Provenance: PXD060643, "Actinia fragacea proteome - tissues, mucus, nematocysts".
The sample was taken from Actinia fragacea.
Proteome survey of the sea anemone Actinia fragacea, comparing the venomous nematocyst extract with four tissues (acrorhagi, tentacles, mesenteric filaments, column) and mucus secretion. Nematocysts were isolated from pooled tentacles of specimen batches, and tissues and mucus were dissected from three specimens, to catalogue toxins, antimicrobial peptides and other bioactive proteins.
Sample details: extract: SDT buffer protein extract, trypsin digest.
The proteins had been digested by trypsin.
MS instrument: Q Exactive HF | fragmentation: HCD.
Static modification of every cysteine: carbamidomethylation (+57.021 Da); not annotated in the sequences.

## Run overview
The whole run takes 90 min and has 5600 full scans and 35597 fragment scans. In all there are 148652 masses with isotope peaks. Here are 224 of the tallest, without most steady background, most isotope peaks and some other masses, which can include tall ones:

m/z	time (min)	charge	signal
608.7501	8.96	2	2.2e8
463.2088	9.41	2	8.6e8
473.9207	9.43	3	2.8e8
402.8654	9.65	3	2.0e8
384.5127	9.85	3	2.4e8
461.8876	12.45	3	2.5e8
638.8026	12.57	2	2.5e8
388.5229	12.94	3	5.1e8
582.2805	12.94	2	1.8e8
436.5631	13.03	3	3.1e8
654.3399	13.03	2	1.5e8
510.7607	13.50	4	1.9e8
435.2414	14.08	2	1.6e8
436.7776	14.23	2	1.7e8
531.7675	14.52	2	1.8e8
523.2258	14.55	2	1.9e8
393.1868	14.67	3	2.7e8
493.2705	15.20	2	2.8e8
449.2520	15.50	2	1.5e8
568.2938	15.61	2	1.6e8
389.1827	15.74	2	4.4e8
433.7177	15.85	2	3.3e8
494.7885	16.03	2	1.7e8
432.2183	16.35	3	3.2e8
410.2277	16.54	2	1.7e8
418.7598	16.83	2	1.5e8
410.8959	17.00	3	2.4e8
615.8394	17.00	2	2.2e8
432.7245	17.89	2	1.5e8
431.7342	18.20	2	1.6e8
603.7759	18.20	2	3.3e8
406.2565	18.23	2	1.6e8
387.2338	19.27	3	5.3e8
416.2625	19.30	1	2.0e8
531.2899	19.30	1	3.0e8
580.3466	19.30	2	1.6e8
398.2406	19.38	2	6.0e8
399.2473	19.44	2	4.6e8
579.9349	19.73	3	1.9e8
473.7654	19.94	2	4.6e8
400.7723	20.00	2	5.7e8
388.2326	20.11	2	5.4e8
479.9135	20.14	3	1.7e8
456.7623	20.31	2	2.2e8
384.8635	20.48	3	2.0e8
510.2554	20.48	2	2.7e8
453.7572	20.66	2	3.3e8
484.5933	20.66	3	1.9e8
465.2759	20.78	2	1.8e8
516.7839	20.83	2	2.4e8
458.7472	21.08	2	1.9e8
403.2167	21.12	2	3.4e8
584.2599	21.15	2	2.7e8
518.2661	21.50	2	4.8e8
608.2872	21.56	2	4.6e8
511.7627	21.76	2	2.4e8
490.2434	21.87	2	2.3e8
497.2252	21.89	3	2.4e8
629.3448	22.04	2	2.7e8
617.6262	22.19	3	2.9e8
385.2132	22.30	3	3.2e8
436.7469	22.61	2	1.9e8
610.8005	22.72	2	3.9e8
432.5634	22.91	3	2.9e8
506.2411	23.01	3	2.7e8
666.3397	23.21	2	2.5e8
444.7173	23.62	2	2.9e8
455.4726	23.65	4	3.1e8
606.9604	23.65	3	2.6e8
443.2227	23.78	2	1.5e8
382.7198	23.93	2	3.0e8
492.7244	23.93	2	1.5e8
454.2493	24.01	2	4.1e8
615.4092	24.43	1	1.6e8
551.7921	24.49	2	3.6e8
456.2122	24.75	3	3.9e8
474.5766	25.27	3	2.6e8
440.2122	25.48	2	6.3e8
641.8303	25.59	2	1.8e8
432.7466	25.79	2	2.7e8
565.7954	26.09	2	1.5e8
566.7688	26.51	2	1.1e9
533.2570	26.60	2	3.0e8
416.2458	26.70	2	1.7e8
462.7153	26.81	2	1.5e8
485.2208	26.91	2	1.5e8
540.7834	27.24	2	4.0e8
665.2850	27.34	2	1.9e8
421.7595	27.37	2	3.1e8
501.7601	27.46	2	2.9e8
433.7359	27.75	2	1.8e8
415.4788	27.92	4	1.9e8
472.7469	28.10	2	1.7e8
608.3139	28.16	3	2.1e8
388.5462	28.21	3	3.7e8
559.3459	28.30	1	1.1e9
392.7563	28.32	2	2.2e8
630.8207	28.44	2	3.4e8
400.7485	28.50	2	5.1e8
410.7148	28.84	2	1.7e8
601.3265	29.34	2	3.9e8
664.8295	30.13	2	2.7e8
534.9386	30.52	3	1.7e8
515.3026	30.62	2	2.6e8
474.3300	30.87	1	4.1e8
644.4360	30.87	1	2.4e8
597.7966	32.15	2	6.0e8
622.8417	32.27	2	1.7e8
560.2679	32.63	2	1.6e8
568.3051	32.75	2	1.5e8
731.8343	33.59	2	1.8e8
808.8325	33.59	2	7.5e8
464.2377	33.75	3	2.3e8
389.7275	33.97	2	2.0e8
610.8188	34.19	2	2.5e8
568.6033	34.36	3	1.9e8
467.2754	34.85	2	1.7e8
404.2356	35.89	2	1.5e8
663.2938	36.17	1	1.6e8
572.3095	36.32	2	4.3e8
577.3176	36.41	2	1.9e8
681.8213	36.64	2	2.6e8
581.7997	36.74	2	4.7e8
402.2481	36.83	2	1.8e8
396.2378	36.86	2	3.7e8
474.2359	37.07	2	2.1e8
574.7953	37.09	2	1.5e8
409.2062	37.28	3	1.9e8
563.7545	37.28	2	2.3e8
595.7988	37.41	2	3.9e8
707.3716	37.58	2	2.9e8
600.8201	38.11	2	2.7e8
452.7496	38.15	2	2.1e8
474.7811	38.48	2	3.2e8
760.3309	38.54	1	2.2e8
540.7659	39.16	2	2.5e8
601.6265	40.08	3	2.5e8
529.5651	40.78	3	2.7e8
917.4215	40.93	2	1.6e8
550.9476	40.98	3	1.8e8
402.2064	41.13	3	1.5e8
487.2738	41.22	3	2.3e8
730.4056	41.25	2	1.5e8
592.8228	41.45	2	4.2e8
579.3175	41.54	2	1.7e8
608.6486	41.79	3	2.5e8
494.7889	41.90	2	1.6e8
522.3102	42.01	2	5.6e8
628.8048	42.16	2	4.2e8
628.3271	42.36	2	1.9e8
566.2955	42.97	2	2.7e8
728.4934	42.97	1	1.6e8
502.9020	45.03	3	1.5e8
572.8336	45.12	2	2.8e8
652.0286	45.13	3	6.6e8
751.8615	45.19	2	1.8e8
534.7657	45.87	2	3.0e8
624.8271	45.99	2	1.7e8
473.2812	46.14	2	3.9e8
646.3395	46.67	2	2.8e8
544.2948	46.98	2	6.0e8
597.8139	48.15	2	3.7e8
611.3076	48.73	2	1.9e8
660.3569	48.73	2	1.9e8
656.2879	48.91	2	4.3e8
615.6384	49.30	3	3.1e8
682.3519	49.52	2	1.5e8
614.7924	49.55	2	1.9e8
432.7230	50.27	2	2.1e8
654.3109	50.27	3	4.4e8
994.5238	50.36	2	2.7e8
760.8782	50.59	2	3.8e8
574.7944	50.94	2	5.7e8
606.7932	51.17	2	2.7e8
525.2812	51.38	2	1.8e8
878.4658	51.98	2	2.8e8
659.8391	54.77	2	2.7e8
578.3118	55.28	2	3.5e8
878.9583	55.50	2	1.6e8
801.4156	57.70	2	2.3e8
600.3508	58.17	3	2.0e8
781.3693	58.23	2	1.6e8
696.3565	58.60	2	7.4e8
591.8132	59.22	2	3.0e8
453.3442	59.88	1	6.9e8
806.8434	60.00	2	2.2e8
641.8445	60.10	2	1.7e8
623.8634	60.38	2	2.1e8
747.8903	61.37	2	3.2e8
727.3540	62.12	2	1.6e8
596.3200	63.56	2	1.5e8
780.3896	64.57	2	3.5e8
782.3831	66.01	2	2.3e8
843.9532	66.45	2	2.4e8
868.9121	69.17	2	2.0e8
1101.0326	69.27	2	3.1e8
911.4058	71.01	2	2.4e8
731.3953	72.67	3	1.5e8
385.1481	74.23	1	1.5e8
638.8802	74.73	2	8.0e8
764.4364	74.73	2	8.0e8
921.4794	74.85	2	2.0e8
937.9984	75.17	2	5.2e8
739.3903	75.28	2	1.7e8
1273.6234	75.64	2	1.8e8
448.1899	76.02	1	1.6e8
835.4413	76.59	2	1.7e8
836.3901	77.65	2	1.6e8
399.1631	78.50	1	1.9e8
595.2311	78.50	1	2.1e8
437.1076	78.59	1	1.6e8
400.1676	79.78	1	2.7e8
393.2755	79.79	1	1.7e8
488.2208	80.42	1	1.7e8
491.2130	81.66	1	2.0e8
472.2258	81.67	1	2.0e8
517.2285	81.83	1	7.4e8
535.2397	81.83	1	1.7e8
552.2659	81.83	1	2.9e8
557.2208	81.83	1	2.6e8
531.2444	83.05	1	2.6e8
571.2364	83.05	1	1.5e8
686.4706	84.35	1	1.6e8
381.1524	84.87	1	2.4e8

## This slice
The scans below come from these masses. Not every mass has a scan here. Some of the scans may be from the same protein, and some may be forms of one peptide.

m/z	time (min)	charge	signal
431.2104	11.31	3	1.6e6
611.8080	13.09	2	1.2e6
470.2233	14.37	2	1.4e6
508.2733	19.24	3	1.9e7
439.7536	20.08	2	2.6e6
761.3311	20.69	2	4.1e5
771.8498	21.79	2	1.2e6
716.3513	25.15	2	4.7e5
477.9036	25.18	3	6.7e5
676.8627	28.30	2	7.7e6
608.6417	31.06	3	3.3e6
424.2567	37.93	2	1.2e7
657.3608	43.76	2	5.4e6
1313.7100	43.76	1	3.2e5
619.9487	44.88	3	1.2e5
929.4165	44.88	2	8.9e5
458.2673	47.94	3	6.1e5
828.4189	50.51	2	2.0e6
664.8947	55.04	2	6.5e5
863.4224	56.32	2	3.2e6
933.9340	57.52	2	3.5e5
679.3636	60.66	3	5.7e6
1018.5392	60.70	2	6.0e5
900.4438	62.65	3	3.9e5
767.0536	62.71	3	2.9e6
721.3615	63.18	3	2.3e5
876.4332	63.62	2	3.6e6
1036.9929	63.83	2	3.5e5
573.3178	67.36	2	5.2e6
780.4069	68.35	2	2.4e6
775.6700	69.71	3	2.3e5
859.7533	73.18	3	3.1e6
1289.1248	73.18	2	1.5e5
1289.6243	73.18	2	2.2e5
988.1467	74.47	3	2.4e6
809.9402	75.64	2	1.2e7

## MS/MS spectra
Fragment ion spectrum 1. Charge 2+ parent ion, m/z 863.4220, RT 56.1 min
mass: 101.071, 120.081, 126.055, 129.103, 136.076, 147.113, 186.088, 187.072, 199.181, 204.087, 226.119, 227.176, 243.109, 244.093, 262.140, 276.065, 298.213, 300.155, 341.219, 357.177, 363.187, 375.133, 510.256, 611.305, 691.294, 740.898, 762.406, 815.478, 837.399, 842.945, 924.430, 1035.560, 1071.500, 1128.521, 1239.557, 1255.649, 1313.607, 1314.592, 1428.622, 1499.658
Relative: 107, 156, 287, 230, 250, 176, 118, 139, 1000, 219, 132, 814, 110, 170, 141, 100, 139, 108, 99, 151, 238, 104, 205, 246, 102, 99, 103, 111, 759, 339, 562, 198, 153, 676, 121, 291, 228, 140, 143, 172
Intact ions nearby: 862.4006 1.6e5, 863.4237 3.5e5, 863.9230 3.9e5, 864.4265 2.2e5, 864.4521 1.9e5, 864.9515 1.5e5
Marked peaks:
* 147.113 = y1+
* 262.140 = y2+
* 363.187 = y3+
* 510.256 = y4+
* 611.305 = y5+
* 837.399 = y7+
* 924.430 = y8+
* 1071.500 = y9+
* 1128.521 = y10+
* 1313.607 = y12+
* 1428.622 = y13+
* 1499.658 = y14+
* 227.176 = b2+
* 298.213 = b3+
* 129.103 = y1-H2O+
* 1239.557 = y11-NH3+
* 199.181 = a2+
* 186.088 = internal-GQ
* 187.072 = internal-AD
* 243.109 = internal-GQG
* 244.093 = internal-ADG
* 300.155 = internal-LAD
* 357.177 = internal-LADG
* 691.294 = internal-PETFTD
* 101.071 = imm. Q
* 120.081 = imm. F
Best match: LLADGQGFSPETFTDK (99%)
Source protein: Calnexin-like (LOC116292589, A0A6P8HHA9, Actinia tenebrosa)

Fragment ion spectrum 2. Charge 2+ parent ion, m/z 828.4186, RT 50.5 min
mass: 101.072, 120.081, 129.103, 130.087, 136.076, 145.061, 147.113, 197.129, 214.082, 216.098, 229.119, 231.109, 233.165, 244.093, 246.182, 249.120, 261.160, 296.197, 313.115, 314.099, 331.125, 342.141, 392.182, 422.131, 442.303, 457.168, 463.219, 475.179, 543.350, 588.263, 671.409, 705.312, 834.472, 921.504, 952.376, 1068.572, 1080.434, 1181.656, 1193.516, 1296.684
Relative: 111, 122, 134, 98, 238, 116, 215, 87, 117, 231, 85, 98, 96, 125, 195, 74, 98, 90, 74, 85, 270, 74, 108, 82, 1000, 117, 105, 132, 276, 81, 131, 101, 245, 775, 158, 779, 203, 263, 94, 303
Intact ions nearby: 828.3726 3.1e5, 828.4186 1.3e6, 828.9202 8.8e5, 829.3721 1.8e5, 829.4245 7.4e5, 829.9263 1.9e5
Marked peaks: no assignments
Best match: no reliable match
A peptide near this m/z would explain some peaks: LDYAIQSCPWSCR, charge 2, m/z 828.37; its peaks: b2+ 229.119, b3+ 392.182, b4+ 463.219, y5+ 705.312, y7+ 952.376, y8+ 1080.434, y9+ 1193.516

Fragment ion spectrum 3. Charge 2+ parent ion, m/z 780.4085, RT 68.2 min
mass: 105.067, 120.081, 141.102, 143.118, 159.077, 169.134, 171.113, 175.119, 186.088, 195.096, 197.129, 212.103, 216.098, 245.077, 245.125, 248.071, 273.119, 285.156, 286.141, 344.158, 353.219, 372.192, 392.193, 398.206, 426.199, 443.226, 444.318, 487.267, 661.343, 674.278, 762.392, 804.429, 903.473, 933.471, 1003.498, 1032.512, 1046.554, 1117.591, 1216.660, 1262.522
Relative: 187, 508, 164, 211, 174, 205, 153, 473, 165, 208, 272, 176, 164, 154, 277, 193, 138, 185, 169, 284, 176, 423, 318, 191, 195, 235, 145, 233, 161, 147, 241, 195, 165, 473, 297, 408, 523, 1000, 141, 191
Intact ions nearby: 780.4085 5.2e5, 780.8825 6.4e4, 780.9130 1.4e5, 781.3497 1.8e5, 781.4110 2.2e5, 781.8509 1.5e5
Marked peaks:
* 444.318 = y4+
* 804.429 = y7+
* 933.471 = y8+
* 1046.554 = y9+
* 1117.591 = y10+
* 1216.660 = y11+
* 159.077 = b2+
* 344.158 = b4+
* 443.226 = b5+
* 212.103 = b3-H2O+
* 426.199 = b5-NH3+
* 273.119 = internal-SAN
* 285.156 = internal-ANV
Best match: ASANVAIECAEALLK (99%)
Source protein: ATP synthase F(1) complex subunit delta, mitochondrial (LOC116294842, A0A6P8HT25, Actinia tenebrosa)

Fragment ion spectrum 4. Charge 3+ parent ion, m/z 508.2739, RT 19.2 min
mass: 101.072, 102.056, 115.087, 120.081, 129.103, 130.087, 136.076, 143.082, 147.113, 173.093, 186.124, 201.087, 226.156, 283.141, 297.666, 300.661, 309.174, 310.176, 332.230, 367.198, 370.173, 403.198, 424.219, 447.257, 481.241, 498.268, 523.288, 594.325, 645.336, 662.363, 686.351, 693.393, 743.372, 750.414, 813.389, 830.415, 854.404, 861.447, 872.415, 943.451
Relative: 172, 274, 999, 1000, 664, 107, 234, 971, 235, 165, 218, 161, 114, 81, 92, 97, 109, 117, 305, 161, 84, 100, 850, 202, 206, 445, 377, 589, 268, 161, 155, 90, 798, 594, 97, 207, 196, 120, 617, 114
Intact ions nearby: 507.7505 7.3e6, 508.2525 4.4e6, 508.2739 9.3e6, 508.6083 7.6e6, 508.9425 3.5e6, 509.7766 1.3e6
Marked peaks:
* 147.113 = y1+
* 332.230 = y3+
* 447.257 = y4+
* 594.325 = y5+
* 297.666 = y5++
* 693.393 = y6+
* 750.414 = y7+
* 498.268 = b5+
* 645.336 = b6+
* 830.415 = b8+
* 129.103 = y1-H2O+
* 130.087 = y1-NH3+
* 861.447 = y8-NH3+
* 310.176 = b3-NH3+
* 367.198 = b4-NH3+
* 481.241 = b5-NH3+
* 813.389 = b8-NH3+
* 101.072 = imm. Q
* 120.081 = imm. F
Best match: K[Methyl]PSGNFQGVFDGKK (50%)
Source protein: Calnexin-like (LOC116292589, A0A6P8HHA9, Actinia tenebrosa), if the peptide is right

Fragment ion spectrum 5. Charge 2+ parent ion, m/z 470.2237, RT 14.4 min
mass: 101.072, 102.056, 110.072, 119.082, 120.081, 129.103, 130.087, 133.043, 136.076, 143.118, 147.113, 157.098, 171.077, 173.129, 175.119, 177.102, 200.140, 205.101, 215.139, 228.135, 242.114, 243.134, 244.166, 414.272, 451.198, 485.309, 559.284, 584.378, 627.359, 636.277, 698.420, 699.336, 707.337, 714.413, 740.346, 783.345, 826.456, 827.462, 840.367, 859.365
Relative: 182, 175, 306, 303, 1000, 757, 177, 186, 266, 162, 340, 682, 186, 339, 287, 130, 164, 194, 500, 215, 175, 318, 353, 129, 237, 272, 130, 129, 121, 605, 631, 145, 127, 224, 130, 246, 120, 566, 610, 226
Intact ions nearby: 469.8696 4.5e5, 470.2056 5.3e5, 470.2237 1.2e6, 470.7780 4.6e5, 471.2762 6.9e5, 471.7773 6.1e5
Marked peaks:
* 147.113 = y1+
* 451.198 = y4+
* 636.277 = y6+
* 783.345 = y7+
* 840.367 = y8+
* 157.098 = b2+
* 130.087 = y1-NH3+
* 129.103 = a2+
* 101.072 = imm. Q
* 120.081 = imm. F
* 133.043 = imm. C(cam)
Best match: VGFGQCSGK (99%)
Source protein: Fumarylacetoacetase (LOC116295459, A0A6P8HUT2, Actinia tenebrosa)

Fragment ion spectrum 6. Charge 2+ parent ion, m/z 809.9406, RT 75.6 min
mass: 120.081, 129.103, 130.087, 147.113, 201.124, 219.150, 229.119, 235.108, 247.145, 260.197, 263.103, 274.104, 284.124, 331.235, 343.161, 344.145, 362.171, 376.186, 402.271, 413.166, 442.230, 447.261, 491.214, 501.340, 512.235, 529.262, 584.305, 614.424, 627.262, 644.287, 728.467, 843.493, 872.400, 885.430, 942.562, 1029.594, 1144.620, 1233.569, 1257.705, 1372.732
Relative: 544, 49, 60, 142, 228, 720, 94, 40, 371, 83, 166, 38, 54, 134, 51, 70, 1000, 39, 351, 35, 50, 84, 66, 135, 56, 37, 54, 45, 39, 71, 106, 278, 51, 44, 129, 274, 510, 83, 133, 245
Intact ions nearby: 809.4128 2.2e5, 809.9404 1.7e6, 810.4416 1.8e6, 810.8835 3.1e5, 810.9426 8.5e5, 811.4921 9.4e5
Marked peaks:
* 147.113 = y1+
* 260.197 = y2+
* 331.235 = y3+
* 402.271 = y4+
* 501.340 = y5+
* 614.424 = y6+
* 728.467 = y7+
* 843.493 = y8+
* 942.562 = y9+
* 1029.594 = y10+
* 1144.620 = y11+
* 1257.705 = y12+
* 1372.732 = y13+
* 247.145 = b2+
* 362.171 = b3+
* 129.103 = y1-H2O+
* 130.087 = y1-NH3+
* 219.150 = a2+
* 201.124 = internal-DI-CO
* 229.119 = internal-DI
* 235.108 = internal-FD-CO
* 263.103 = internal-FD
* 343.161 = internal-DNL
* 344.145 = internal-DID
* 376.186 = internal-FDI
* 442.230 = internal-VDNL
* 491.214 = internal-FDID
* 120.081 = imm. F
Best match: VFDIDSVDNLVAAIK (99%)
Source protein: VWFA domain-containing protein (LOC116307829, A0A6P8J883, Actinia tenebrosa)

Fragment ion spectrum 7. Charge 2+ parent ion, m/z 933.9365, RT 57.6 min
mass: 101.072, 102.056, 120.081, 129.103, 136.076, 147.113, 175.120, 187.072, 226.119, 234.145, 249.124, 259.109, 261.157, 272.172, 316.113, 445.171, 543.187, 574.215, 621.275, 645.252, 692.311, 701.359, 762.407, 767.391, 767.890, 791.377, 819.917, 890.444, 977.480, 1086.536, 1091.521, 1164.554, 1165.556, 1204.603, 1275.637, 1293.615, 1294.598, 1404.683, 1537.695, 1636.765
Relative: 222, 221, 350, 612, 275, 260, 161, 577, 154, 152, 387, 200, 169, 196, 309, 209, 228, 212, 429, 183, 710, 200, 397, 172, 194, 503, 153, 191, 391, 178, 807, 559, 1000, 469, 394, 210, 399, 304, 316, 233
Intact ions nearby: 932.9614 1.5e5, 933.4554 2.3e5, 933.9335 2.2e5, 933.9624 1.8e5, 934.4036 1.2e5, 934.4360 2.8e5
Marked peaks:
* 147.113 = y1+
* 621.275 = y5+
* 692.311 = y6+
* 791.377 = y7+
* 890.444 = y8+
* 977.480 = y9+
* 1091.521 = y10+
* 1204.603 = y11+
* 1275.637 = y12+
* 1404.683 = y13+
* 129.103 = y1-H2O+
* 259.109 = b2-H2O+
* 445.171 = b4-H2O+
* 574.215 = b5-H2O+
* 645.252 = b6-H2O+
* 102.056 = a1+
* 249.124 = a2+
* 187.072 = internal-GE
* 316.113 = internal-GEE
* 120.081 = imm. F
Best match: EFGEEALNSVVASEEEK (99%)
Source protein: ADP-ribose pyrophosphatase, mitochondrial-like (LOC116291026, A0A6P8HC54, Actinia tenebrosa)

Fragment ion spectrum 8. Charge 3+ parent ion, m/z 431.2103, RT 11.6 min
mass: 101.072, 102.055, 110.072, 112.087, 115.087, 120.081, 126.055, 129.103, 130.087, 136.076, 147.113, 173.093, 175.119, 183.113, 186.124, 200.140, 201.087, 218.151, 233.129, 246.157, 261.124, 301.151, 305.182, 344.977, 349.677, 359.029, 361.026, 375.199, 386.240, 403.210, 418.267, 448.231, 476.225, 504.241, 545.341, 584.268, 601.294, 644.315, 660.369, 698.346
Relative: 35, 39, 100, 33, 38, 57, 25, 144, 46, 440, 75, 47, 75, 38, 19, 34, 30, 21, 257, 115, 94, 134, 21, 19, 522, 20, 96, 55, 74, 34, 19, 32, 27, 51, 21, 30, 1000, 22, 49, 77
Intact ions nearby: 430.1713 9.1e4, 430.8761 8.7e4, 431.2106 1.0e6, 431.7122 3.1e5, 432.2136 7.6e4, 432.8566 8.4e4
Marked peaks: no assignments
Best match: unknown

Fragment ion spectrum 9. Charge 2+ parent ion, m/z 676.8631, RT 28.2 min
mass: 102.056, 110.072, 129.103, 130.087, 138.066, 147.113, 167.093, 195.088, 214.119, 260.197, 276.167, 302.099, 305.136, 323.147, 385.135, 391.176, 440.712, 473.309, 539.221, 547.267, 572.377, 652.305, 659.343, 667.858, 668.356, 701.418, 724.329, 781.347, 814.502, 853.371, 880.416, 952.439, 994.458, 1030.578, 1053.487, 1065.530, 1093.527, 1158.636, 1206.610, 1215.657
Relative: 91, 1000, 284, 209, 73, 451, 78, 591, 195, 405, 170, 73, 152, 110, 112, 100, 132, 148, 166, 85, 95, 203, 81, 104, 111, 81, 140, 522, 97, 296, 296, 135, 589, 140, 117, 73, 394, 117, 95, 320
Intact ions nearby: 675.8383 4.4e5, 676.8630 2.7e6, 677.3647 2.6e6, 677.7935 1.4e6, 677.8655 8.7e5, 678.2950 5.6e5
Marked peaks: no assignments
Best match: no confident match

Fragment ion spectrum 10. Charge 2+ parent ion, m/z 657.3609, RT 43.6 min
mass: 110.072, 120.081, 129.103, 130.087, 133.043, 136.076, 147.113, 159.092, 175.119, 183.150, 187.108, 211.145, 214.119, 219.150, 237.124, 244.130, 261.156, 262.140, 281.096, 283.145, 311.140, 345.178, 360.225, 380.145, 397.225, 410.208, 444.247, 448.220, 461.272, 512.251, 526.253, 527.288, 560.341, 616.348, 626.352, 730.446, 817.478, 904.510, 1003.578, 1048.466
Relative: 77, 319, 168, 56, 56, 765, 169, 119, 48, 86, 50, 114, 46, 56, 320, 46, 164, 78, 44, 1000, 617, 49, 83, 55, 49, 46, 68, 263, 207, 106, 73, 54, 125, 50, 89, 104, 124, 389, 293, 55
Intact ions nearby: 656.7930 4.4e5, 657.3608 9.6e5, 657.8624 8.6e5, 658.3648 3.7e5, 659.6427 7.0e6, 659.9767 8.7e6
Marked peaks:
* 147.113 = y1+
* 261.156 = y2+
* 360.225 = y3+
* 461.272 = y4+
* 560.341 = y5+
* 730.446 = y7+
* 817.478 = y8+
* 904.510 = y9+
* 1003.578 = y10+
* 311.140 = b2+
* 410.208 = b3+
* 129.103 = y1-H2O+
* 130.087 = y1-NH3+
* 244.130 = y2-NH3+
* 444.247 = y4-NH3+
* 283.145 = a2+
* 187.108 = internal-VS
* 214.119 = internal-VN
* 345.178 = internal-SSGI
* 120.081 = imm. F
* 136.076 = imm. Y
Best match: YFVSSGIVTVNK (99%)
Source protein: ATP synthase F(1) complex subunit delta, mitochondrial (LOC116294842, A0A6P8HT25, Actinia tenebrosa)

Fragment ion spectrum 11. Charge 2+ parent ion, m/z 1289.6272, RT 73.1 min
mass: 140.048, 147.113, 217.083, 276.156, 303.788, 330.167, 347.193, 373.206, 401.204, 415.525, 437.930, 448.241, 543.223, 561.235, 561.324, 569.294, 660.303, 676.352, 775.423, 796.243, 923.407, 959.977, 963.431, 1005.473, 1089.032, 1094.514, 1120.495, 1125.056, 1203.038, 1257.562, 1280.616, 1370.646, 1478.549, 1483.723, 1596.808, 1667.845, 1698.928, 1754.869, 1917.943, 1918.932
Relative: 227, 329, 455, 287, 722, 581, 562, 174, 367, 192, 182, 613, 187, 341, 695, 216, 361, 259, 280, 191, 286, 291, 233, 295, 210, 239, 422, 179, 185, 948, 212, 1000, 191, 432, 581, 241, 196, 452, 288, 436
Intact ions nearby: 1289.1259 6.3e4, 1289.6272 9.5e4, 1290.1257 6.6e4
Marked peaks:
* 147.113 = y1+
* 276.156 = y2+
* 347.193 = y3+
* 448.241 = y4+
* 561.324 = y5+
* 676.352 = y6+
* 775.423 = y7+
* 1005.473 = y9+
* 1120.495 = y10+
* 1257.562 = y11+
* 1370.646 = y12+
* 1483.723 = y13+
* 1596.808 = y14+
* 1667.845 = y15+
* 1754.869 = y16+
* 1917.943 = y17+
* 1089.032 = y19++
* 217.083 = b2+
* 330.167 = b3+
* 401.204 = b4+
* 561.235 = b5+
* 660.303 = b6+
* 1094.514 = b10+
* 543.223 = b5-H2O+
* 963.431 = b9-H2O+
* 373.206 = a4+
* 1280.616 = precursor-NH3++
* 1918.932 = y17+ M+1
Best match: SELACVYSALILHDDDVDITAEK at M+1 (99%)
Source protein: Large ribosomal subunit protein P1 (LOC116286508, A0A6P8H8Z8, Actinia tenebrosa)

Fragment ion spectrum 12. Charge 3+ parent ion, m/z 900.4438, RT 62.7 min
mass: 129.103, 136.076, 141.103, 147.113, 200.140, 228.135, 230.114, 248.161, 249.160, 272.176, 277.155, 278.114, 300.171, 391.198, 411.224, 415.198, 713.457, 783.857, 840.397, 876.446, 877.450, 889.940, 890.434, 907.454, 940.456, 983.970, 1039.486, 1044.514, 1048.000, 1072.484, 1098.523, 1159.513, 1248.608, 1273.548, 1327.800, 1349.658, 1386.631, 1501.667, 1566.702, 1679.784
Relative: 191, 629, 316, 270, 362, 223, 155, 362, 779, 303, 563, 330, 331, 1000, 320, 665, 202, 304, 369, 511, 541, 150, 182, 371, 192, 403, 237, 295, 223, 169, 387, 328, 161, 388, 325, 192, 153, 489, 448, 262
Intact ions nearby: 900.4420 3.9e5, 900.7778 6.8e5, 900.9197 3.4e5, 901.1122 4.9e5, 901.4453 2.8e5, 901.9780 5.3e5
Marked peaks:
* 147.113 = y1+
* 248.161 = y2+
* 907.454 = y8+
* 1044.514 = y9+
* 1248.608 = y11+
* 1349.658 = y12+
* 1566.702 = y14+
* 783.857 = y14++
* 1679.784 = y15+
* 840.397 = y15++
* 889.940 = y16++
* 940.456 = y17++
* 983.970 = y18++
* 1048.000 = y19++
* 1098.523 = y20++
* 277.155 = b2+
* 391.198 = b3+
* 129.103 = y1-H2O+
* 890.434 = y8-NH3+
* 1039.486 = y19-NH3++
* 249.160 = a2+
* 200.140 = internal-NL-CO
* 228.135 = internal-NL
* 230.114 = internal-TQ
* 278.114 = internal-YN
* 136.076 = imm. Y
Best match: IYNLTQSTVLGCTGFHGDCLTLTK (99%)
Source protein: Proteasome subunit beta (LOC116289169, A0A6P8H9Q8, Actinia tenebrosa)

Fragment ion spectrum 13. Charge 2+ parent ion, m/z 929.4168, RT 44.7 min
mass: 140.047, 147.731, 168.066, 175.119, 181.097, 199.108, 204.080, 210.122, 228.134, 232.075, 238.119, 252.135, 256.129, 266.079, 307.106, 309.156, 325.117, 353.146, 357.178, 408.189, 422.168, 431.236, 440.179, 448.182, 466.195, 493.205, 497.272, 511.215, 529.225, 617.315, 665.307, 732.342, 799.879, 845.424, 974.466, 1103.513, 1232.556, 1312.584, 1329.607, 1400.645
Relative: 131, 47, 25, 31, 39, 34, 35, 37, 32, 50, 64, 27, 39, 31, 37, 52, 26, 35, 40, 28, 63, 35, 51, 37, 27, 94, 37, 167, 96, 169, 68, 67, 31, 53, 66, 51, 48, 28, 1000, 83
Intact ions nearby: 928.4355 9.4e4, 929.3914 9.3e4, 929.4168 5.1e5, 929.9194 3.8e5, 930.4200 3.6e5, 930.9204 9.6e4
Marked peaks:
* 175.119 = y1+
* 431.236 = y3+
* 617.315 = y4+
* 732.342 = y5+
* 845.424 = y6+
* 974.466 = y7+
* 1103.513 = y8+
* 1232.556 = y9+
* 1329.607 = y10+
* 665.307 = y10++
* 1400.645 = y11+
* 799.879 = y13++
* 529.225 = b6+
* 1312.584 = y10-NH3+
* 440.179 = b5-H2O+
* 511.215 = b6-H2O+
* 181.097 = internal-PT-H2O
* 199.108 = internal-PT
* 238.119 = internal-GPT-H2O
* 256.129 = internal-GPT
Best match: SDGPTAPEEEIDWQQR (99%)
Source protein: VWFA domain-containing protein (LOC116307829, A0A6P8J883, Actinia tenebrosa)

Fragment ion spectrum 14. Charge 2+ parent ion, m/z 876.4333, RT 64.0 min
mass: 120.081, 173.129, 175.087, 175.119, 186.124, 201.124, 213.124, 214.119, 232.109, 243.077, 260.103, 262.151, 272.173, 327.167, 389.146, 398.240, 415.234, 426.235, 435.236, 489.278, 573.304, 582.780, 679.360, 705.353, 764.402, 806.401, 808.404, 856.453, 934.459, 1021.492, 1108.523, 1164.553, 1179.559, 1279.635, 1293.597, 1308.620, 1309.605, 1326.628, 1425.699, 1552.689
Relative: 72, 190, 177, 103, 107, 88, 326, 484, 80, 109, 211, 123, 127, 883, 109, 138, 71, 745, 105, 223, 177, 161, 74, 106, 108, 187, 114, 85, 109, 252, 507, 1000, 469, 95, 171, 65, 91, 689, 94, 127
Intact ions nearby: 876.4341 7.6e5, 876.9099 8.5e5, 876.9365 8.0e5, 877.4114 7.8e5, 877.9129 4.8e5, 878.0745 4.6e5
Marked peaks:
* 175.119 = y1+
* 262.151 = y2+
* 489.278 = y4+
* 705.353 = y6+
* 806.401 = y7+
* 934.459 = y8+
* 1021.492 = y9+
* 1108.523 = y10+
* 1179.559 = y11+
* 1326.628 = y12+
* 1425.699 = y13+
* 213.124 = b2+
* 327.167 = b3+
* 426.235 = b4+
* 573.304 = b5+
* 1308.620 = y12-H2O+
* 1309.605 = y12-NH3+
* 398.240 = a4+
* 173.129 = internal-LS-CO
* 186.124 = internal-VN-CO
* 201.124 = internal-LS
* 214.119 = internal-VN
* 120.081 = imm. F
Best match: [Acetyl]-AVNVFASSQTTDNLSR (99%)
Source protein: Microtubule-associated protein RP/EB family member 1-like (LOC116288783, A0A6P8H7L8, Actinia tenebrosa)

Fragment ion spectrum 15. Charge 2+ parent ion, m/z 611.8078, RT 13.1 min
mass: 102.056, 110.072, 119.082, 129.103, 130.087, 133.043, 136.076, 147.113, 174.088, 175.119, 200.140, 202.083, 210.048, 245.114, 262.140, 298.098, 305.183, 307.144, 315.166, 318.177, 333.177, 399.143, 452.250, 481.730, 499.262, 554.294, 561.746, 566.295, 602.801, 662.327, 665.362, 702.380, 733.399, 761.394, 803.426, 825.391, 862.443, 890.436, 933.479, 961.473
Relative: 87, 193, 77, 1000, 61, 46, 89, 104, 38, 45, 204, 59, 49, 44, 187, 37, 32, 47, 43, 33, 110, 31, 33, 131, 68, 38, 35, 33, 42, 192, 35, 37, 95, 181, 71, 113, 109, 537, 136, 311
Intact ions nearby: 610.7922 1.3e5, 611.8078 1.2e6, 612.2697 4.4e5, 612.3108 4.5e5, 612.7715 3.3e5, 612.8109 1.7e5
Marked peaks:
* 262.140 = y2+
* 333.177 = y3+
* 499.262 = b4+
* 662.327 = b5+
* 761.394 = b6+
* 890.436 = b7+
* 961.473 = b8+
* 245.114 = y2-NH3+
* 315.166 = y3-H2O+
* 733.399 = a6+
* 862.443 = a7+
* 933.479 = a8+
* 602.801 = precursor-H2O++
* 102.056 = imm. E
* 136.076 = imm. Y
Best match: RNEVYVEAKD (99%)
Source protein: Heme-binding protein 1 (LOC116293994, A0A6P8HNV5, Actinia tenebrosa)
Likely also present: TCHCVNFGTK, charge 2, m/z 612.27; its peaks: y1+ 147.113, y3+ 305.183, b3+ 399.143, y4+ 452.250, y5+ 566.295, y6+ 665.362, y7+ 825.391

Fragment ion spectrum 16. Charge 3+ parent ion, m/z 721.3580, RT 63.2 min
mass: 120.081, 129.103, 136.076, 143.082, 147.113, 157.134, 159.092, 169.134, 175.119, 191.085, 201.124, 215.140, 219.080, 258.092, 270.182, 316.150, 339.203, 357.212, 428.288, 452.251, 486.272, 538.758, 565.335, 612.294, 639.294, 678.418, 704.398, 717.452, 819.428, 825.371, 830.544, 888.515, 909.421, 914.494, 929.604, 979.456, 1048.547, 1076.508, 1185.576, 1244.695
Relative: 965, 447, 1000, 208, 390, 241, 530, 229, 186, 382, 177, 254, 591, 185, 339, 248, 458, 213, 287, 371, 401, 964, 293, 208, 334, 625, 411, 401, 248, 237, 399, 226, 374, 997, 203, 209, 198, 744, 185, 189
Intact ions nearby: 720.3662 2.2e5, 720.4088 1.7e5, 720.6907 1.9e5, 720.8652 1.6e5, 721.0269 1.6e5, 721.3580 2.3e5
Marked peaks:
* 147.113 = y1+
* 639.294 = b5+
* 825.371 = b6+
* 129.103 = y1-H2O+
* 452.251 = y7-NH3++
* 136.076 = imm. Y
* 159.092 = imm. W
Best match: HELMQWVNDSLQLQYQK at M+2 (35%)
Source protein: Microtubule-associated protein RP/EB family member 1-like (LOC116288783, A0A6P8H7L8, Actinia tenebrosa), if the peptide is right

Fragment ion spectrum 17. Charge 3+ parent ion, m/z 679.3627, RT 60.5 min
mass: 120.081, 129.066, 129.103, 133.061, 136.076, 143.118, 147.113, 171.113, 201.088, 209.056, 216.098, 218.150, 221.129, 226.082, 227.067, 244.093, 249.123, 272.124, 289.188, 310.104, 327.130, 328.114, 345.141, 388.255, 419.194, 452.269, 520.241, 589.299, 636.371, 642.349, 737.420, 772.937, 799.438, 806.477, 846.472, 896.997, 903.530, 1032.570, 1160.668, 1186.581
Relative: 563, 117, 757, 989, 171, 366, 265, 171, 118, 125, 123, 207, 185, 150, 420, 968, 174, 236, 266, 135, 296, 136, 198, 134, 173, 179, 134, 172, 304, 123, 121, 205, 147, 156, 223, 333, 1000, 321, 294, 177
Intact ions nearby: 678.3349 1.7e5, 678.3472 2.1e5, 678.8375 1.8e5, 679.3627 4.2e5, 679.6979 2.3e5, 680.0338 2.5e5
Marked peaks:
* 147.113 = y1+
* 218.150 = y2+
* 289.188 = y3+
* 388.255 = y4+
* 636.371 = y6+
* 806.477 = y8+
* 903.530 = y9+
* 452.269 = y9++
* 1032.570 = y10+
* 1160.668 = y11+
* 737.420 = y14++
* 772.937 = y15++
* 846.472 = y16++
* 896.997 = y17++
* 244.093 = b2+
* 345.141 = b3+
* 129.103 = y1-H2O+
* 226.082 = b2-H2O+
* 227.067 = b2-NH3+
* 327.130 = b3-H2O+
* 328.114 = b3-NH3+
* 216.098 = a2+
* 143.118 = internal-GI-CO
* 171.113 = internal-GI
* 201.088 = internal-AE
* 221.129 = internal-TF-CO
* 249.123 = internal-TF
* 272.124 = internal-AEA
* 419.194 = internal-FAEA
* 120.081 = imm. F
Best match: DQTFAEAIKEPGITFVAAK (99%)
Source protein: Lysosomal aspartic protease-like (LOC116286470, A0A6P8H8V3, Actinia tenebrosa)

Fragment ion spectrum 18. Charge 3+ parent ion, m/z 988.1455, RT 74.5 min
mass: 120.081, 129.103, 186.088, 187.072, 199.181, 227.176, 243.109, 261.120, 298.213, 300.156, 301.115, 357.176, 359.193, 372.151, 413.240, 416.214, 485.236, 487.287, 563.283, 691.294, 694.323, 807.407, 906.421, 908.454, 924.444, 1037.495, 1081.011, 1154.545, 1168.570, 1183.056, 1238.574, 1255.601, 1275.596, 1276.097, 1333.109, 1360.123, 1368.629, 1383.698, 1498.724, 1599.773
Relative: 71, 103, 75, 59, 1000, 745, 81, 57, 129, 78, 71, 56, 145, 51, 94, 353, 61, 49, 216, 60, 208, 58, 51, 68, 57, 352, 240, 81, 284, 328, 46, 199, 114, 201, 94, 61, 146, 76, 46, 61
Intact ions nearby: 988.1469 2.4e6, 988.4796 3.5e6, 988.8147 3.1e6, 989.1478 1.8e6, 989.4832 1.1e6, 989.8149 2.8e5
Compared with scan 1, the neutral mass is about 1236.59 Da heavier. Recurring here: scan 1's b2+ and b3+. Shifted by that mass: scan 1's y1+ to 1383.698 (y12+ here), y2+ to 1498.724 (y13+ here), y3+ to 1599.773 (y14+ here).
Marked peaks:
* 359.193 = y3+
* 416.214 = y4+
* 563.283 = y5+
* 694.323 = y6+
* 807.407 = y7+
* 908.454 = y8+
* 1168.570 = y10+
* 1255.601 = y11+
* 1383.698 = y12+
* 1498.724 = y13+
* 1599.773 = y14+
* 924.444 = y16++
* 1037.495 = y18++
* 1081.011 = y19++
* 1154.545 = y20++
* 1183.056 = y21++
* 1275.596 = y23++
* 1333.109 = y24++
* 1368.629 = y25++
* 227.176 = b2+
* 298.213 = b3+
* 413.240 = b4+
* 129.103 = y1-H2O+
* 1238.574 = y11-NH3+
* 1360.123 = y25-NH3++
* 199.181 = a2+
* 186.088 = internal-GQ
* 187.072 = internal-AD
* 243.109 = internal-GQG
* 300.156 = internal-LAD
* 301.115 = internal-DGQ
* 357.176 = internal-LADG
* 372.151 = internal-ADGQ
* 691.294 = internal-PETFTD
* 120.081 = imm. F
* 1276.097 = y23++ M+1
Best match: LLADGQGFSPETFTDKSPYTIMFGPDK (99%)
Source protein: Calnexin-like (LOC116292589, A0A6P8HHA9, Actinia tenebrosa)

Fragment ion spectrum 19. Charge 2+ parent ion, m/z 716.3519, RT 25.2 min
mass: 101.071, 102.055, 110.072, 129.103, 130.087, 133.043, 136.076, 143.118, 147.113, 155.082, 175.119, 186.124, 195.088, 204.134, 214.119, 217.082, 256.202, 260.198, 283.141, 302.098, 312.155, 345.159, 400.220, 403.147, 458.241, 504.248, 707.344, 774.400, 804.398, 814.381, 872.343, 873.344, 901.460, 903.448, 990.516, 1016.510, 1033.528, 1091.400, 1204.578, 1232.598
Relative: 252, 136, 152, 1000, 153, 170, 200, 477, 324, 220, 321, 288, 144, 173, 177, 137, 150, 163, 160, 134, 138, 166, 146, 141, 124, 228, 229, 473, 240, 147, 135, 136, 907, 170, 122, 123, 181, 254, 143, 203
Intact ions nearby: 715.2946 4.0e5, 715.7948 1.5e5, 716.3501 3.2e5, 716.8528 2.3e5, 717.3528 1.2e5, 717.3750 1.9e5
Marked peaks:
* 147.113 = y1+
* 707.344 = y6+
* 804.398 = y7+
* 901.460 = y8+
* 302.098 = b3+
* 403.147 = b4+
* 129.103 = y1-H2O+
* 130.087 = y1-NH3+
* 133.043 = imm. C(cam)
Best match: ADDTKPPVFGPCK (99%)
Source protein: Fumarylacetoacetase (LOC116295459, A0A6P8HUT2, Actinia tenebrosa)

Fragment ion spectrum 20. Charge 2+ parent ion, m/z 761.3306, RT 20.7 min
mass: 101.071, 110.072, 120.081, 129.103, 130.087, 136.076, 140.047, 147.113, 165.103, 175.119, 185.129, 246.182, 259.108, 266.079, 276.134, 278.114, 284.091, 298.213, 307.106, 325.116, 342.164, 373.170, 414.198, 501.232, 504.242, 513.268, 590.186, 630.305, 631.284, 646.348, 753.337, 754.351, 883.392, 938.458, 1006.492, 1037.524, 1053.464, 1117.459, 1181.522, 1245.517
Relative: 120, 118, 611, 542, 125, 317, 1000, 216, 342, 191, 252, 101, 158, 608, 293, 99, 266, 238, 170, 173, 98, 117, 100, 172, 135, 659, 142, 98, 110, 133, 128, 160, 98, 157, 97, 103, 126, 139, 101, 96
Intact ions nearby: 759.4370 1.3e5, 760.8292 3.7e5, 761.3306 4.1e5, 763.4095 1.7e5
Marked peaks:
* 147.113 = y1+
* 246.182 = y2+
* 754.351 = y7+
* 883.392 = y8+
* 1117.459 = y10+
* 1245.517 = y11+
* 276.134 = b2+
* 129.103 = y1-H2O+
* 130.087 = y1-NH3+
* 1053.464 = y10-CH4SO+
* 1181.522 = y11-CH4SO+
* 259.108 = b2-NH3+
* 101.071 = imm. Q
* 120.081 = imm. F
* 136.076 = imm. Y
Best match: FQQSM[Oxidation]ECGGAYVK at M+1 (99%)
Source protein: Calnexin-like (LOC116292589, A0A6P8HHA9, Actinia tenebrosa)

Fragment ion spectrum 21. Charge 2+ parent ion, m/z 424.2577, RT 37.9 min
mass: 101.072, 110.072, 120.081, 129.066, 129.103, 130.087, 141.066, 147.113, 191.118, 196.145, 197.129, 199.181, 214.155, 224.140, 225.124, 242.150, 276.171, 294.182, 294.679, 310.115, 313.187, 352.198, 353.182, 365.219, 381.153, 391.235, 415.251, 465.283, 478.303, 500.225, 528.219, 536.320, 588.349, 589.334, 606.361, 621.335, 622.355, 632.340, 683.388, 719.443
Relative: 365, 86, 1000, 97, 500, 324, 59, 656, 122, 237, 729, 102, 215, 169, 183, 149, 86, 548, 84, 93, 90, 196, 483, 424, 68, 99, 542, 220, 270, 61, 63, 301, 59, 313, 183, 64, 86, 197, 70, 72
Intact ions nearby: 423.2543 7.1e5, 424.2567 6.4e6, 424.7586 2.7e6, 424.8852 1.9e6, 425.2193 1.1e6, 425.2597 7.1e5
Marked peaks:
* 147.113 = y1+
* 294.182 = y2+
* 365.219 = y3+
* 478.303 = y4+
* 606.361 = y5+
* 719.443 = y6+
* 242.150 = b2+
* 129.103 = y1-H2O+
* 130.087 = y1-NH3+
* 276.171 = y2-H2O+
* 589.334 = y5-NH3+
* 224.140 = b2-H2O+
* 225.124 = b2-NH3+
* 352.198 = b3-H2O+
* 353.182 = b3-NH3+
* 465.283 = b4-H2O+
* 536.320 = b5-H2O+
* 683.388 = b6-H2O+
* 101.072 = a1+
* 214.155 = a2+
* 415.251 = precursor-H2O++
* 313.187 = internal-QLA
* 120.081 = imm. F
Best match: QLQLAFK (99%)
Source protein: Microtubule-associated protein RP/EB family member 1-like (LOC116288783, A0A6P8H7L8, Actinia tenebrosa)

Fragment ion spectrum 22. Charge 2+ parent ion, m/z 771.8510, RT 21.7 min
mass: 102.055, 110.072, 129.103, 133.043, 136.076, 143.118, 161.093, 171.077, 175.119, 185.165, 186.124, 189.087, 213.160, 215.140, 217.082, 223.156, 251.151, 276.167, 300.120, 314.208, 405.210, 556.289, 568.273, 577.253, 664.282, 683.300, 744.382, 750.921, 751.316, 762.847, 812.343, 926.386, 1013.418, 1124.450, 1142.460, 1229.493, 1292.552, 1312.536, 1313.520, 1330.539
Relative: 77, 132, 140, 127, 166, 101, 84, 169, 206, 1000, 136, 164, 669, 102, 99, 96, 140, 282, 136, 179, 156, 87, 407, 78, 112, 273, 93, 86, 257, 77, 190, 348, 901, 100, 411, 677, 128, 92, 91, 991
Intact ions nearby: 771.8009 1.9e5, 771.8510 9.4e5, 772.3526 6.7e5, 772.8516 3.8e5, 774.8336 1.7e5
Marked peaks:
* 175.119 = y1+
* 276.167 = y2+
* 405.210 = y3+
* 568.273 = y4+
* 683.300 = y5+
* 812.343 = y6+
* 926.386 = y7+
* 1013.418 = y8+
* 1142.460 = y9+
* 1229.493 = y10+
* 1330.539 = y11+
* 213.160 = b2+
* 314.208 = b3+
* 1124.450 = y9-H2O+
* 1312.536 = y11-H2O+
* 1313.520 = y11-NH3+
* 185.165 = a2+
* 762.847 = precursor-H2O++
* 161.093 = internal-TS-CO
* 171.077 = internal-TS-H2O
* 189.087 = internal-TS
* 215.140 = internal-LT
* 217.082 = internal-SE
* 102.055 = imm. E
* 136.076 = imm. Y
Best match: VLTSESNEDYETR (99%)
Source protein: Heme-binding protein 1 (LOC116293994, A0A6P8HNV5, Actinia tenebrosa)

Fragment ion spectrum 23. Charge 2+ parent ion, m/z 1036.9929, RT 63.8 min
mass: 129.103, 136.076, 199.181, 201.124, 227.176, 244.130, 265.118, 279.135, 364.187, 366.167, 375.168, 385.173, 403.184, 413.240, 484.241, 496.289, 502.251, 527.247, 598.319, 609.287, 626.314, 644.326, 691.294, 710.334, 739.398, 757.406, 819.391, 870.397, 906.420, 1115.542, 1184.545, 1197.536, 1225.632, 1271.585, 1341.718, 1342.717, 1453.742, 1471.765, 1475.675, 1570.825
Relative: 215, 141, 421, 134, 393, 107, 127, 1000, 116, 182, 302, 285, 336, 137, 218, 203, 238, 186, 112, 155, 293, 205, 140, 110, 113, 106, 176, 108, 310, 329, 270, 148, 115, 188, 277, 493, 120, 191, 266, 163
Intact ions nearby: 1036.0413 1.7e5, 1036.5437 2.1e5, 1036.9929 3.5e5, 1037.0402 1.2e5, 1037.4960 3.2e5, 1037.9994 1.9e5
Relative to scan 1, the neutral mass is about 347.14 Da heavier. The peaks in common include scan 1's b2+. Moved by the same mass: that scan's y2+ to 609.287 (y5+ here), y3+ to 710.334 (y6+ here), y7+ to 1184.545 (y10+ here), y8+ to 1271.585 (y11+ here), y10+ to 1475.675 (y13+ here).
Marked peaks:
* 279.135 = y2+
* 366.167 = y3+
* 609.287 = y5+
* 710.334 = y6+
* 1184.545 = y10+
* 1271.585 = y11+
* 1475.675 = y13+
* 227.176 = b2+
* 413.240 = b4+
* 598.319 = b6+
* 1115.542 = b11+
* 199.181 = a2+
* 244.130 = internal-DK
* 691.294 = internal-PETFTD
* 136.076 = imm. Y
Best match: LLADGQGFSPETFTDKSPY (99%)
Source protein: Calnexin-like (LOC116292589, A0A6P8HHA9, Actinia tenebrosa)

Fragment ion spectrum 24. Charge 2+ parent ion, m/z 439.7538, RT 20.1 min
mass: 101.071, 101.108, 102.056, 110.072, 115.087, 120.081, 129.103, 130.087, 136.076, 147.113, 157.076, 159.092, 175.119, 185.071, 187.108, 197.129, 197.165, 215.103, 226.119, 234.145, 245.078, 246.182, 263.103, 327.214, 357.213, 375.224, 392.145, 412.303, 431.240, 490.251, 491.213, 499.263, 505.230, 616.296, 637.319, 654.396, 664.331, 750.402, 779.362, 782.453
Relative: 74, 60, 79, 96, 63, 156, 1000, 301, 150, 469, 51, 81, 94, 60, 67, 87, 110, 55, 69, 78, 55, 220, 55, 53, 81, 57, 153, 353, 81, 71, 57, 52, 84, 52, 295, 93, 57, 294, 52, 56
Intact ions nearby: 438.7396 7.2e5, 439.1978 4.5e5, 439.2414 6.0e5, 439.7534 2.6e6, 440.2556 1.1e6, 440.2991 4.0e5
Marked peaks:
* 147.113 = y1+
* 246.182 = y2+
* 375.224 = y3+
* 490.251 = y4+
* 637.319 = y5+
* 750.402 = y6+
* 129.103 = y1-H2O+
* 130.087 = y1-NH3+
* 357.213 = y3-H2O+
* 616.296 = b5-NH3+
* 101.108 = a1+
* 431.240 = precursor-NH3++
* 392.145 = internal-FDE
* 491.213 = internal-FDEV
* 505.230 = internal-LFDE
* 102.056 = imm. E
* 120.081 = imm. F
Best match: KLFDEVK (99%)
Source protein: Sacsin-like (LOC116289360, A0A6P8HAD1, Actinia tenebrosa)

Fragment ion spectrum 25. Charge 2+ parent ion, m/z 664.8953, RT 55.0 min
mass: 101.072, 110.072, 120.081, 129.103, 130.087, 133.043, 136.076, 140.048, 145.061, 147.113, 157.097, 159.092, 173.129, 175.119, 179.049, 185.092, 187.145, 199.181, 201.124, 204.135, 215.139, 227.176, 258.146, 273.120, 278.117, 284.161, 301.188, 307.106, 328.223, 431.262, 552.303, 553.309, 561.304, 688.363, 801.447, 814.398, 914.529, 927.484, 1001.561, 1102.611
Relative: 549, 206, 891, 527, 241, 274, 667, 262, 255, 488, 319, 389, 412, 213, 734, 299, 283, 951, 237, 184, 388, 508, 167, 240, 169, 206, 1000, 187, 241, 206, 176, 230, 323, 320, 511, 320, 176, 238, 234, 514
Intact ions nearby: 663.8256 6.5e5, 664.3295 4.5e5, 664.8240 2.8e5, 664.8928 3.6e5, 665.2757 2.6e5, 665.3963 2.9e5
Marked peaks:
* 147.113 = y1+
* 431.262 = y4+
* 688.363 = y6+
* 801.447 = y7+
* 914.529 = y8+
* 1001.561 = y9+
* 1102.611 = y10+
* 227.176 = b2+
* 328.223 = b3+
* 129.103 = y1-H2O+
* 130.087 = y1-NH3+
* 199.181 = a2+
* 101.072 = imm. Q
Best match: LLTSLLEQGNIK (99%)
Source protein: Uncharacterized protein LOC116293564 isoform X1 (LOC116293564, A0A6P8HMD2, Actinia tenebrosa)

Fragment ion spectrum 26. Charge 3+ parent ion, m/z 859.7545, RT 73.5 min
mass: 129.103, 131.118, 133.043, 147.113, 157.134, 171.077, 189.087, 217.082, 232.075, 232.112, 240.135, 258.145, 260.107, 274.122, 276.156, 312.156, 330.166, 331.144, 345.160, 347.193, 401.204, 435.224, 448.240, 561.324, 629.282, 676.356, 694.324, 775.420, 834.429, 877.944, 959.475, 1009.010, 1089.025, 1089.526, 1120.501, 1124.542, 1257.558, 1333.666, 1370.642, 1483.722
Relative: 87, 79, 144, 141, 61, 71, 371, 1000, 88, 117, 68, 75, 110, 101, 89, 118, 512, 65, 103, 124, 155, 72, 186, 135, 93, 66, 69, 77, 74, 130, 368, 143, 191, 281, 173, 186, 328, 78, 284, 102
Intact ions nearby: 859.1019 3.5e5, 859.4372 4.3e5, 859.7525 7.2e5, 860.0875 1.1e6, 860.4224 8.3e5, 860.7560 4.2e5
Marked peaks:
* 147.113 = y1+
* 276.156 = y2+
* 347.193 = y3+
* 448.240 = y4+
* 561.324 = y5+
* 676.356 = y6+
* 775.420 = y7+
* 1120.501 = y10+
* 1257.558 = y11+
* 629.282 = y11++
* 1370.642 = y12+
* 1483.722 = y13+
* 834.429 = y15++
* 877.944 = y16++
* 959.475 = y17++
* 1009.010 = y18++
* 1089.025 = y19++
* 1124.542 = y20++
* 217.082 = b2+
* 330.166 = b3+
* 401.204 = b4+
* 129.103 = y1-H2O+
* 258.145 = y2-H2O+
* 312.156 = b3-H2O+
* 189.087 = a2+
* 232.075 = internal-AC
* 232.112 = internal-CV-CO
* 260.107 = internal-CV
* 331.144 = internal-ACV
* 345.160 = internal-LAC
* 435.224 = internal-YSAL
* 133.043 = imm. C(cam)
* 1089.526 = y19++ M+1
Best match: SELACVYSALILHDDDVDITAEK (99%)
Source protein: Large ribosomal subunit protein P1 (LOC116286508, A0A6P8H8Z8, Actinia tenebrosa)

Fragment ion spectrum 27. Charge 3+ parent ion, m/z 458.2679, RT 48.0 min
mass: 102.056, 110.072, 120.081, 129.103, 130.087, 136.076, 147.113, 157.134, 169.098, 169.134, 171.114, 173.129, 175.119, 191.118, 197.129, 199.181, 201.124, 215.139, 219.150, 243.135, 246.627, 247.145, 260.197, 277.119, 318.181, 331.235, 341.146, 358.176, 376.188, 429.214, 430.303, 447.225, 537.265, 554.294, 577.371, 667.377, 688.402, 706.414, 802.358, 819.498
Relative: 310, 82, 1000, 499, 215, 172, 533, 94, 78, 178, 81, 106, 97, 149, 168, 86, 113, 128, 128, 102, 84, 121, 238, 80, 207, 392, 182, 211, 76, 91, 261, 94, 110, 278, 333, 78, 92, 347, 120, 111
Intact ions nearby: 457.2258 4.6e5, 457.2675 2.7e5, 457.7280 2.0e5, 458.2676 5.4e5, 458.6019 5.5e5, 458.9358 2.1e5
Marked peaks:
* 147.113 = y1+
* 260.197 = y2+
* 331.235 = y3+
* 430.303 = y4+
* 577.371 = y5+
* 706.414 = y6+
* 819.498 = y7+
* 358.176 = b3+
* 554.294 = b5+
* 667.377 = b6+
* 129.103 = y1-H2O+
* 130.087 = y1-NH3+
* 688.402 = y6-H2O+
* 341.146 = b3-NH3+
* 537.265 = b5-NH3+
* 169.134 = internal-PV-CO
* 171.114 = internal-VA
* 197.129 = internal-PV
* 215.139 = internal-LE-CO
* 219.150 = internal-FV-CO
* 243.135 = internal-LE
* 247.145 = internal-FV
* 277.119 = internal-EF
* 318.181 = internal-FVA
* 376.188 = internal-EFV
* 447.225 = internal-EFVA
* 102.056 = imm. E
* 120.081 = imm. F
Best match: NDKPVLEFVAIK (99%)
Source protein: ADP-ribose pyrophosphatase, mitochondrial-like (LOC116291026, A0A6P8HC54, Actinia tenebrosa)

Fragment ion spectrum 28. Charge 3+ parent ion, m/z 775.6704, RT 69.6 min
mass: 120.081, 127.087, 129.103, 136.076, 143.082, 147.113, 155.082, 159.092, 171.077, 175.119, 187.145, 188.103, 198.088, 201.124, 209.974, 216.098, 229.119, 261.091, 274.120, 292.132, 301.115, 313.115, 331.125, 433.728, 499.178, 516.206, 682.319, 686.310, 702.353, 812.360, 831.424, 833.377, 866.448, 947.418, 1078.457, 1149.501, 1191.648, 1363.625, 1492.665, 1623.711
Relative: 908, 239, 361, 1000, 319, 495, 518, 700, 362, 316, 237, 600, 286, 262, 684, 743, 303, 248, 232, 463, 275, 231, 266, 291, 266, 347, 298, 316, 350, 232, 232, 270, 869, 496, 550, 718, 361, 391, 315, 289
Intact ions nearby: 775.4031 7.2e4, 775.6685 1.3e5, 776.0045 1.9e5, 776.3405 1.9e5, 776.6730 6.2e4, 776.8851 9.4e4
Marked peaks:
* 147.113 = y1+
* 686.310 = y6+
* 833.377 = y7+
* 947.418 = y8+
* 1078.457 = y9+
* 1149.501 = y10+
* 1363.625 = y12+
* 682.319 = y12++
* 1492.665 = y13+
* 1623.711 = y14+
* 812.360 = y14++
* 216.098 = b2+
* 331.125 = b3+
* 516.206 = b5+
* 129.103 = y1-H2O+
* 198.088 = b2-H2O+
* 313.115 = b3-H2O+
* 499.178 = b5-NH3+
* 188.103 = a2+
* 261.091 = internal-ME
* 301.115 = internal-DNA
* 120.081 = imm. F
* 159.092 = imm. W
Best match: NTDNAWMETLAMNFHDETGK (99%)
Source protein: ADP-ribose pyrophosphatase, mitochondrial-like (LOC116291026, A0A6P8HC54, Actinia tenebrosa)

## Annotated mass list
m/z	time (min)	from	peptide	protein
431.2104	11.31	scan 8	unassigned	-
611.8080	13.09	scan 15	RNEVYVEAKD	Heme-binding protein 1 (A0A6P8HNV5)
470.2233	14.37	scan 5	VGFGQCSGK	Fumarylacetoacetase (A0A6P8HUT2)
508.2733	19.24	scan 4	K[Methyl]PSGNFQGVFDGKK (uncertain)	Calnexin-like (A0A6P8HHA9), if the peptide is right
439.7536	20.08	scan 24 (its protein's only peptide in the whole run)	KLFDEVK	Sacsin-like (A0A6P8HAD1) (rests on one peptide)
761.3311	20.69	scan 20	FQQSM[Oxidation]ECGGAYVK at M+1	Calnexin-like (A0A6P8HHA9)
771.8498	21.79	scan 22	VLTSESNEDYETR	Heme-binding protein 1 (A0A6P8HNV5)
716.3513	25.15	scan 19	ADDTKPPVFGPCK	Fumarylacetoacetase (A0A6P8HUT2)
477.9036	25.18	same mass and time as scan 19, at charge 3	ADDTKPPVFGPCK	Fumarylacetoacetase (A0A6P8HUT2)
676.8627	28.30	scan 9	unassigned	-
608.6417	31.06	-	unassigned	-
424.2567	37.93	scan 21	QLQLAFK	Microtubule-associated protein RP/EB family member 1-like (A0A6P8H7L8)
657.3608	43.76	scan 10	YFVSSGIVTVNK	ATP synthase F(1) complex subunit delta, mitochondrial (A0A6P8HT25)
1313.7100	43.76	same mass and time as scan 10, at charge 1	YFVSSGIVTVNK	ATP synthase F(1) complex subunit delta, mitochondrial (A0A6P8HT25)
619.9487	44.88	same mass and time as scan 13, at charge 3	SDGPTAPEEEIDWQQR	VWFA domain-containing protein (A0A6P8J883)
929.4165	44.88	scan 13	SDGPTAPEEEIDWQQR	VWFA domain-containing protein (A0A6P8J883)
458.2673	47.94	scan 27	NDKPVLEFVAIK	ADP-ribose pyrophosphatase, mitochondrial-like (A0A6P8HC54)
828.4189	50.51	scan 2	unassigned	-
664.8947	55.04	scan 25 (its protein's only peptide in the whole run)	LLTSLLEQGNIK	Uncharacterized protein LOC116293564 isoform X1 (A0A6P8HMD2) (rests on one peptide)
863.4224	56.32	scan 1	LLADGQGFSPETFTDK	Calnexin-like (A0A6P8HHA9)
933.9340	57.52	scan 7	EFGEEALNSVVASEEEK	ADP-ribose pyrophosphatase, mitochondrial-like (A0A6P8HC54)
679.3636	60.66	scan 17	DQTFAEAIKEPGITFVAAK	Lysosomal aspartic protease-like (A0A6P8H8V3)
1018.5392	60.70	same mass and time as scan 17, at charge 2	DQTFAEAIKEPGITFVAAK	Lysosomal aspartic protease-like (A0A6P8H8V3)
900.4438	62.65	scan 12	IYNLTQSTVLGCTGFHGDCLTLTK	Proteasome subunit beta (A0A6P8H9Q8)
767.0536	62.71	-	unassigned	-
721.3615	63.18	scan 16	HELMQWVNDSLQLQYQK at M+2 (only a guess)	Microtubule-associated protein RP/EB family member 1-like (A0A6P8H7L8), if the peptide is right
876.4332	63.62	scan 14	[Acetyl]-AVNVFASSQTTDNLSR	Microtubule-associated protein RP/EB family member 1-like (A0A6P8H7L8)
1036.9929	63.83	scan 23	LLADGQGFSPETFTDKSPY	Calnexin-like (A0A6P8HHA9)
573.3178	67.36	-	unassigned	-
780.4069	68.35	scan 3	ASANVAIECAEALLK	ATP synthase F(1) complex subunit delta, mitochondrial (A0A6P8HT25)
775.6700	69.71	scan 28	NTDNAWMETLAMNFHDETGK	ADP-ribose pyrophosphatase, mitochondrial-like (A0A6P8HC54)
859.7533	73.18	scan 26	SELACVYSALILHDDDVDITAEK	Large ribosomal subunit protein P1 (A0A6P8H8Z8)
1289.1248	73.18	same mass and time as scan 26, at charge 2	SELACVYSALILHDDDVDITAEK	Large ribosomal subunit protein P1 (A0A6P8H8Z8)
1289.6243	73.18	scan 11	SELACVYSALILHDDDVDITAEK at M+1	Large ribosomal subunit protein P1 (A0A6P8H8Z8)
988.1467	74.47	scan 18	LLADGQGFSPETFTDKSPYTIMFGPDK	Calnexin-like (A0A6P8HHA9)
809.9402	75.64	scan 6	VFDIDSVDNLVAAIK	VWFA domain-containing protein (A0A6P8J883)

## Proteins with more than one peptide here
- Scans 1, 18, 20 and 23: 4 peptides of Calnexin-like (LOC116292589, A0A6P8HHA9, Actinia tenebrosa). These scans cover residues 170-209 of its 595 residues. Scan 4 may belong here too.
- Scans 3 and 10: 2 peptides of ATP synthase F(1) complex subunit delta, mitochondrial (LOC116294842, A0A6P8HT25, Actinia tenebrosa). These scans cover residues 93-104 and 147-161 of its 165 residues.
- Scans 5 and 19: 2 peptides of Fumarylacetoacetase (LOC116295459, A0A6P8HUT2, Actinia tenebrosa). These scans cover residues 182-194 and 403-411 of its 418 residues.
- Scans 6 and 13: 2 peptides of VWFA domain-containing protein (LOC116307829, A0A6P8J883, Actinia tenebrosa). These scans cover residues 220-235 and 273-287 of its 491 residues.
- Scans 7, 27 and 28: 3 peptides of ADP-ribose pyrophosphatase, mitochondrial-like (LOC116291026, A0A6P8HC54, Actinia tenebrosa). These scans cover residues 171-182, 209-225 and 252-271 of its 317 residues.
- Scans 14 and 21: 2 peptides of Microtubule-associated protein RP/EB family member 1-like (LOC116288783, A0A6P8H7L8, Actinia tenebrosa). These scans cover residues 2-17 and 77-83 of its 274 residues. Scan 16 may belong here too.
- Scans 15 and 22: 2 peptides of Heme-binding protein 1 (LOC116293994, A0A6P8HNV5, Actinia tenebrosa). These scans cover residues 122-134 and 278-287 of its 287 residues.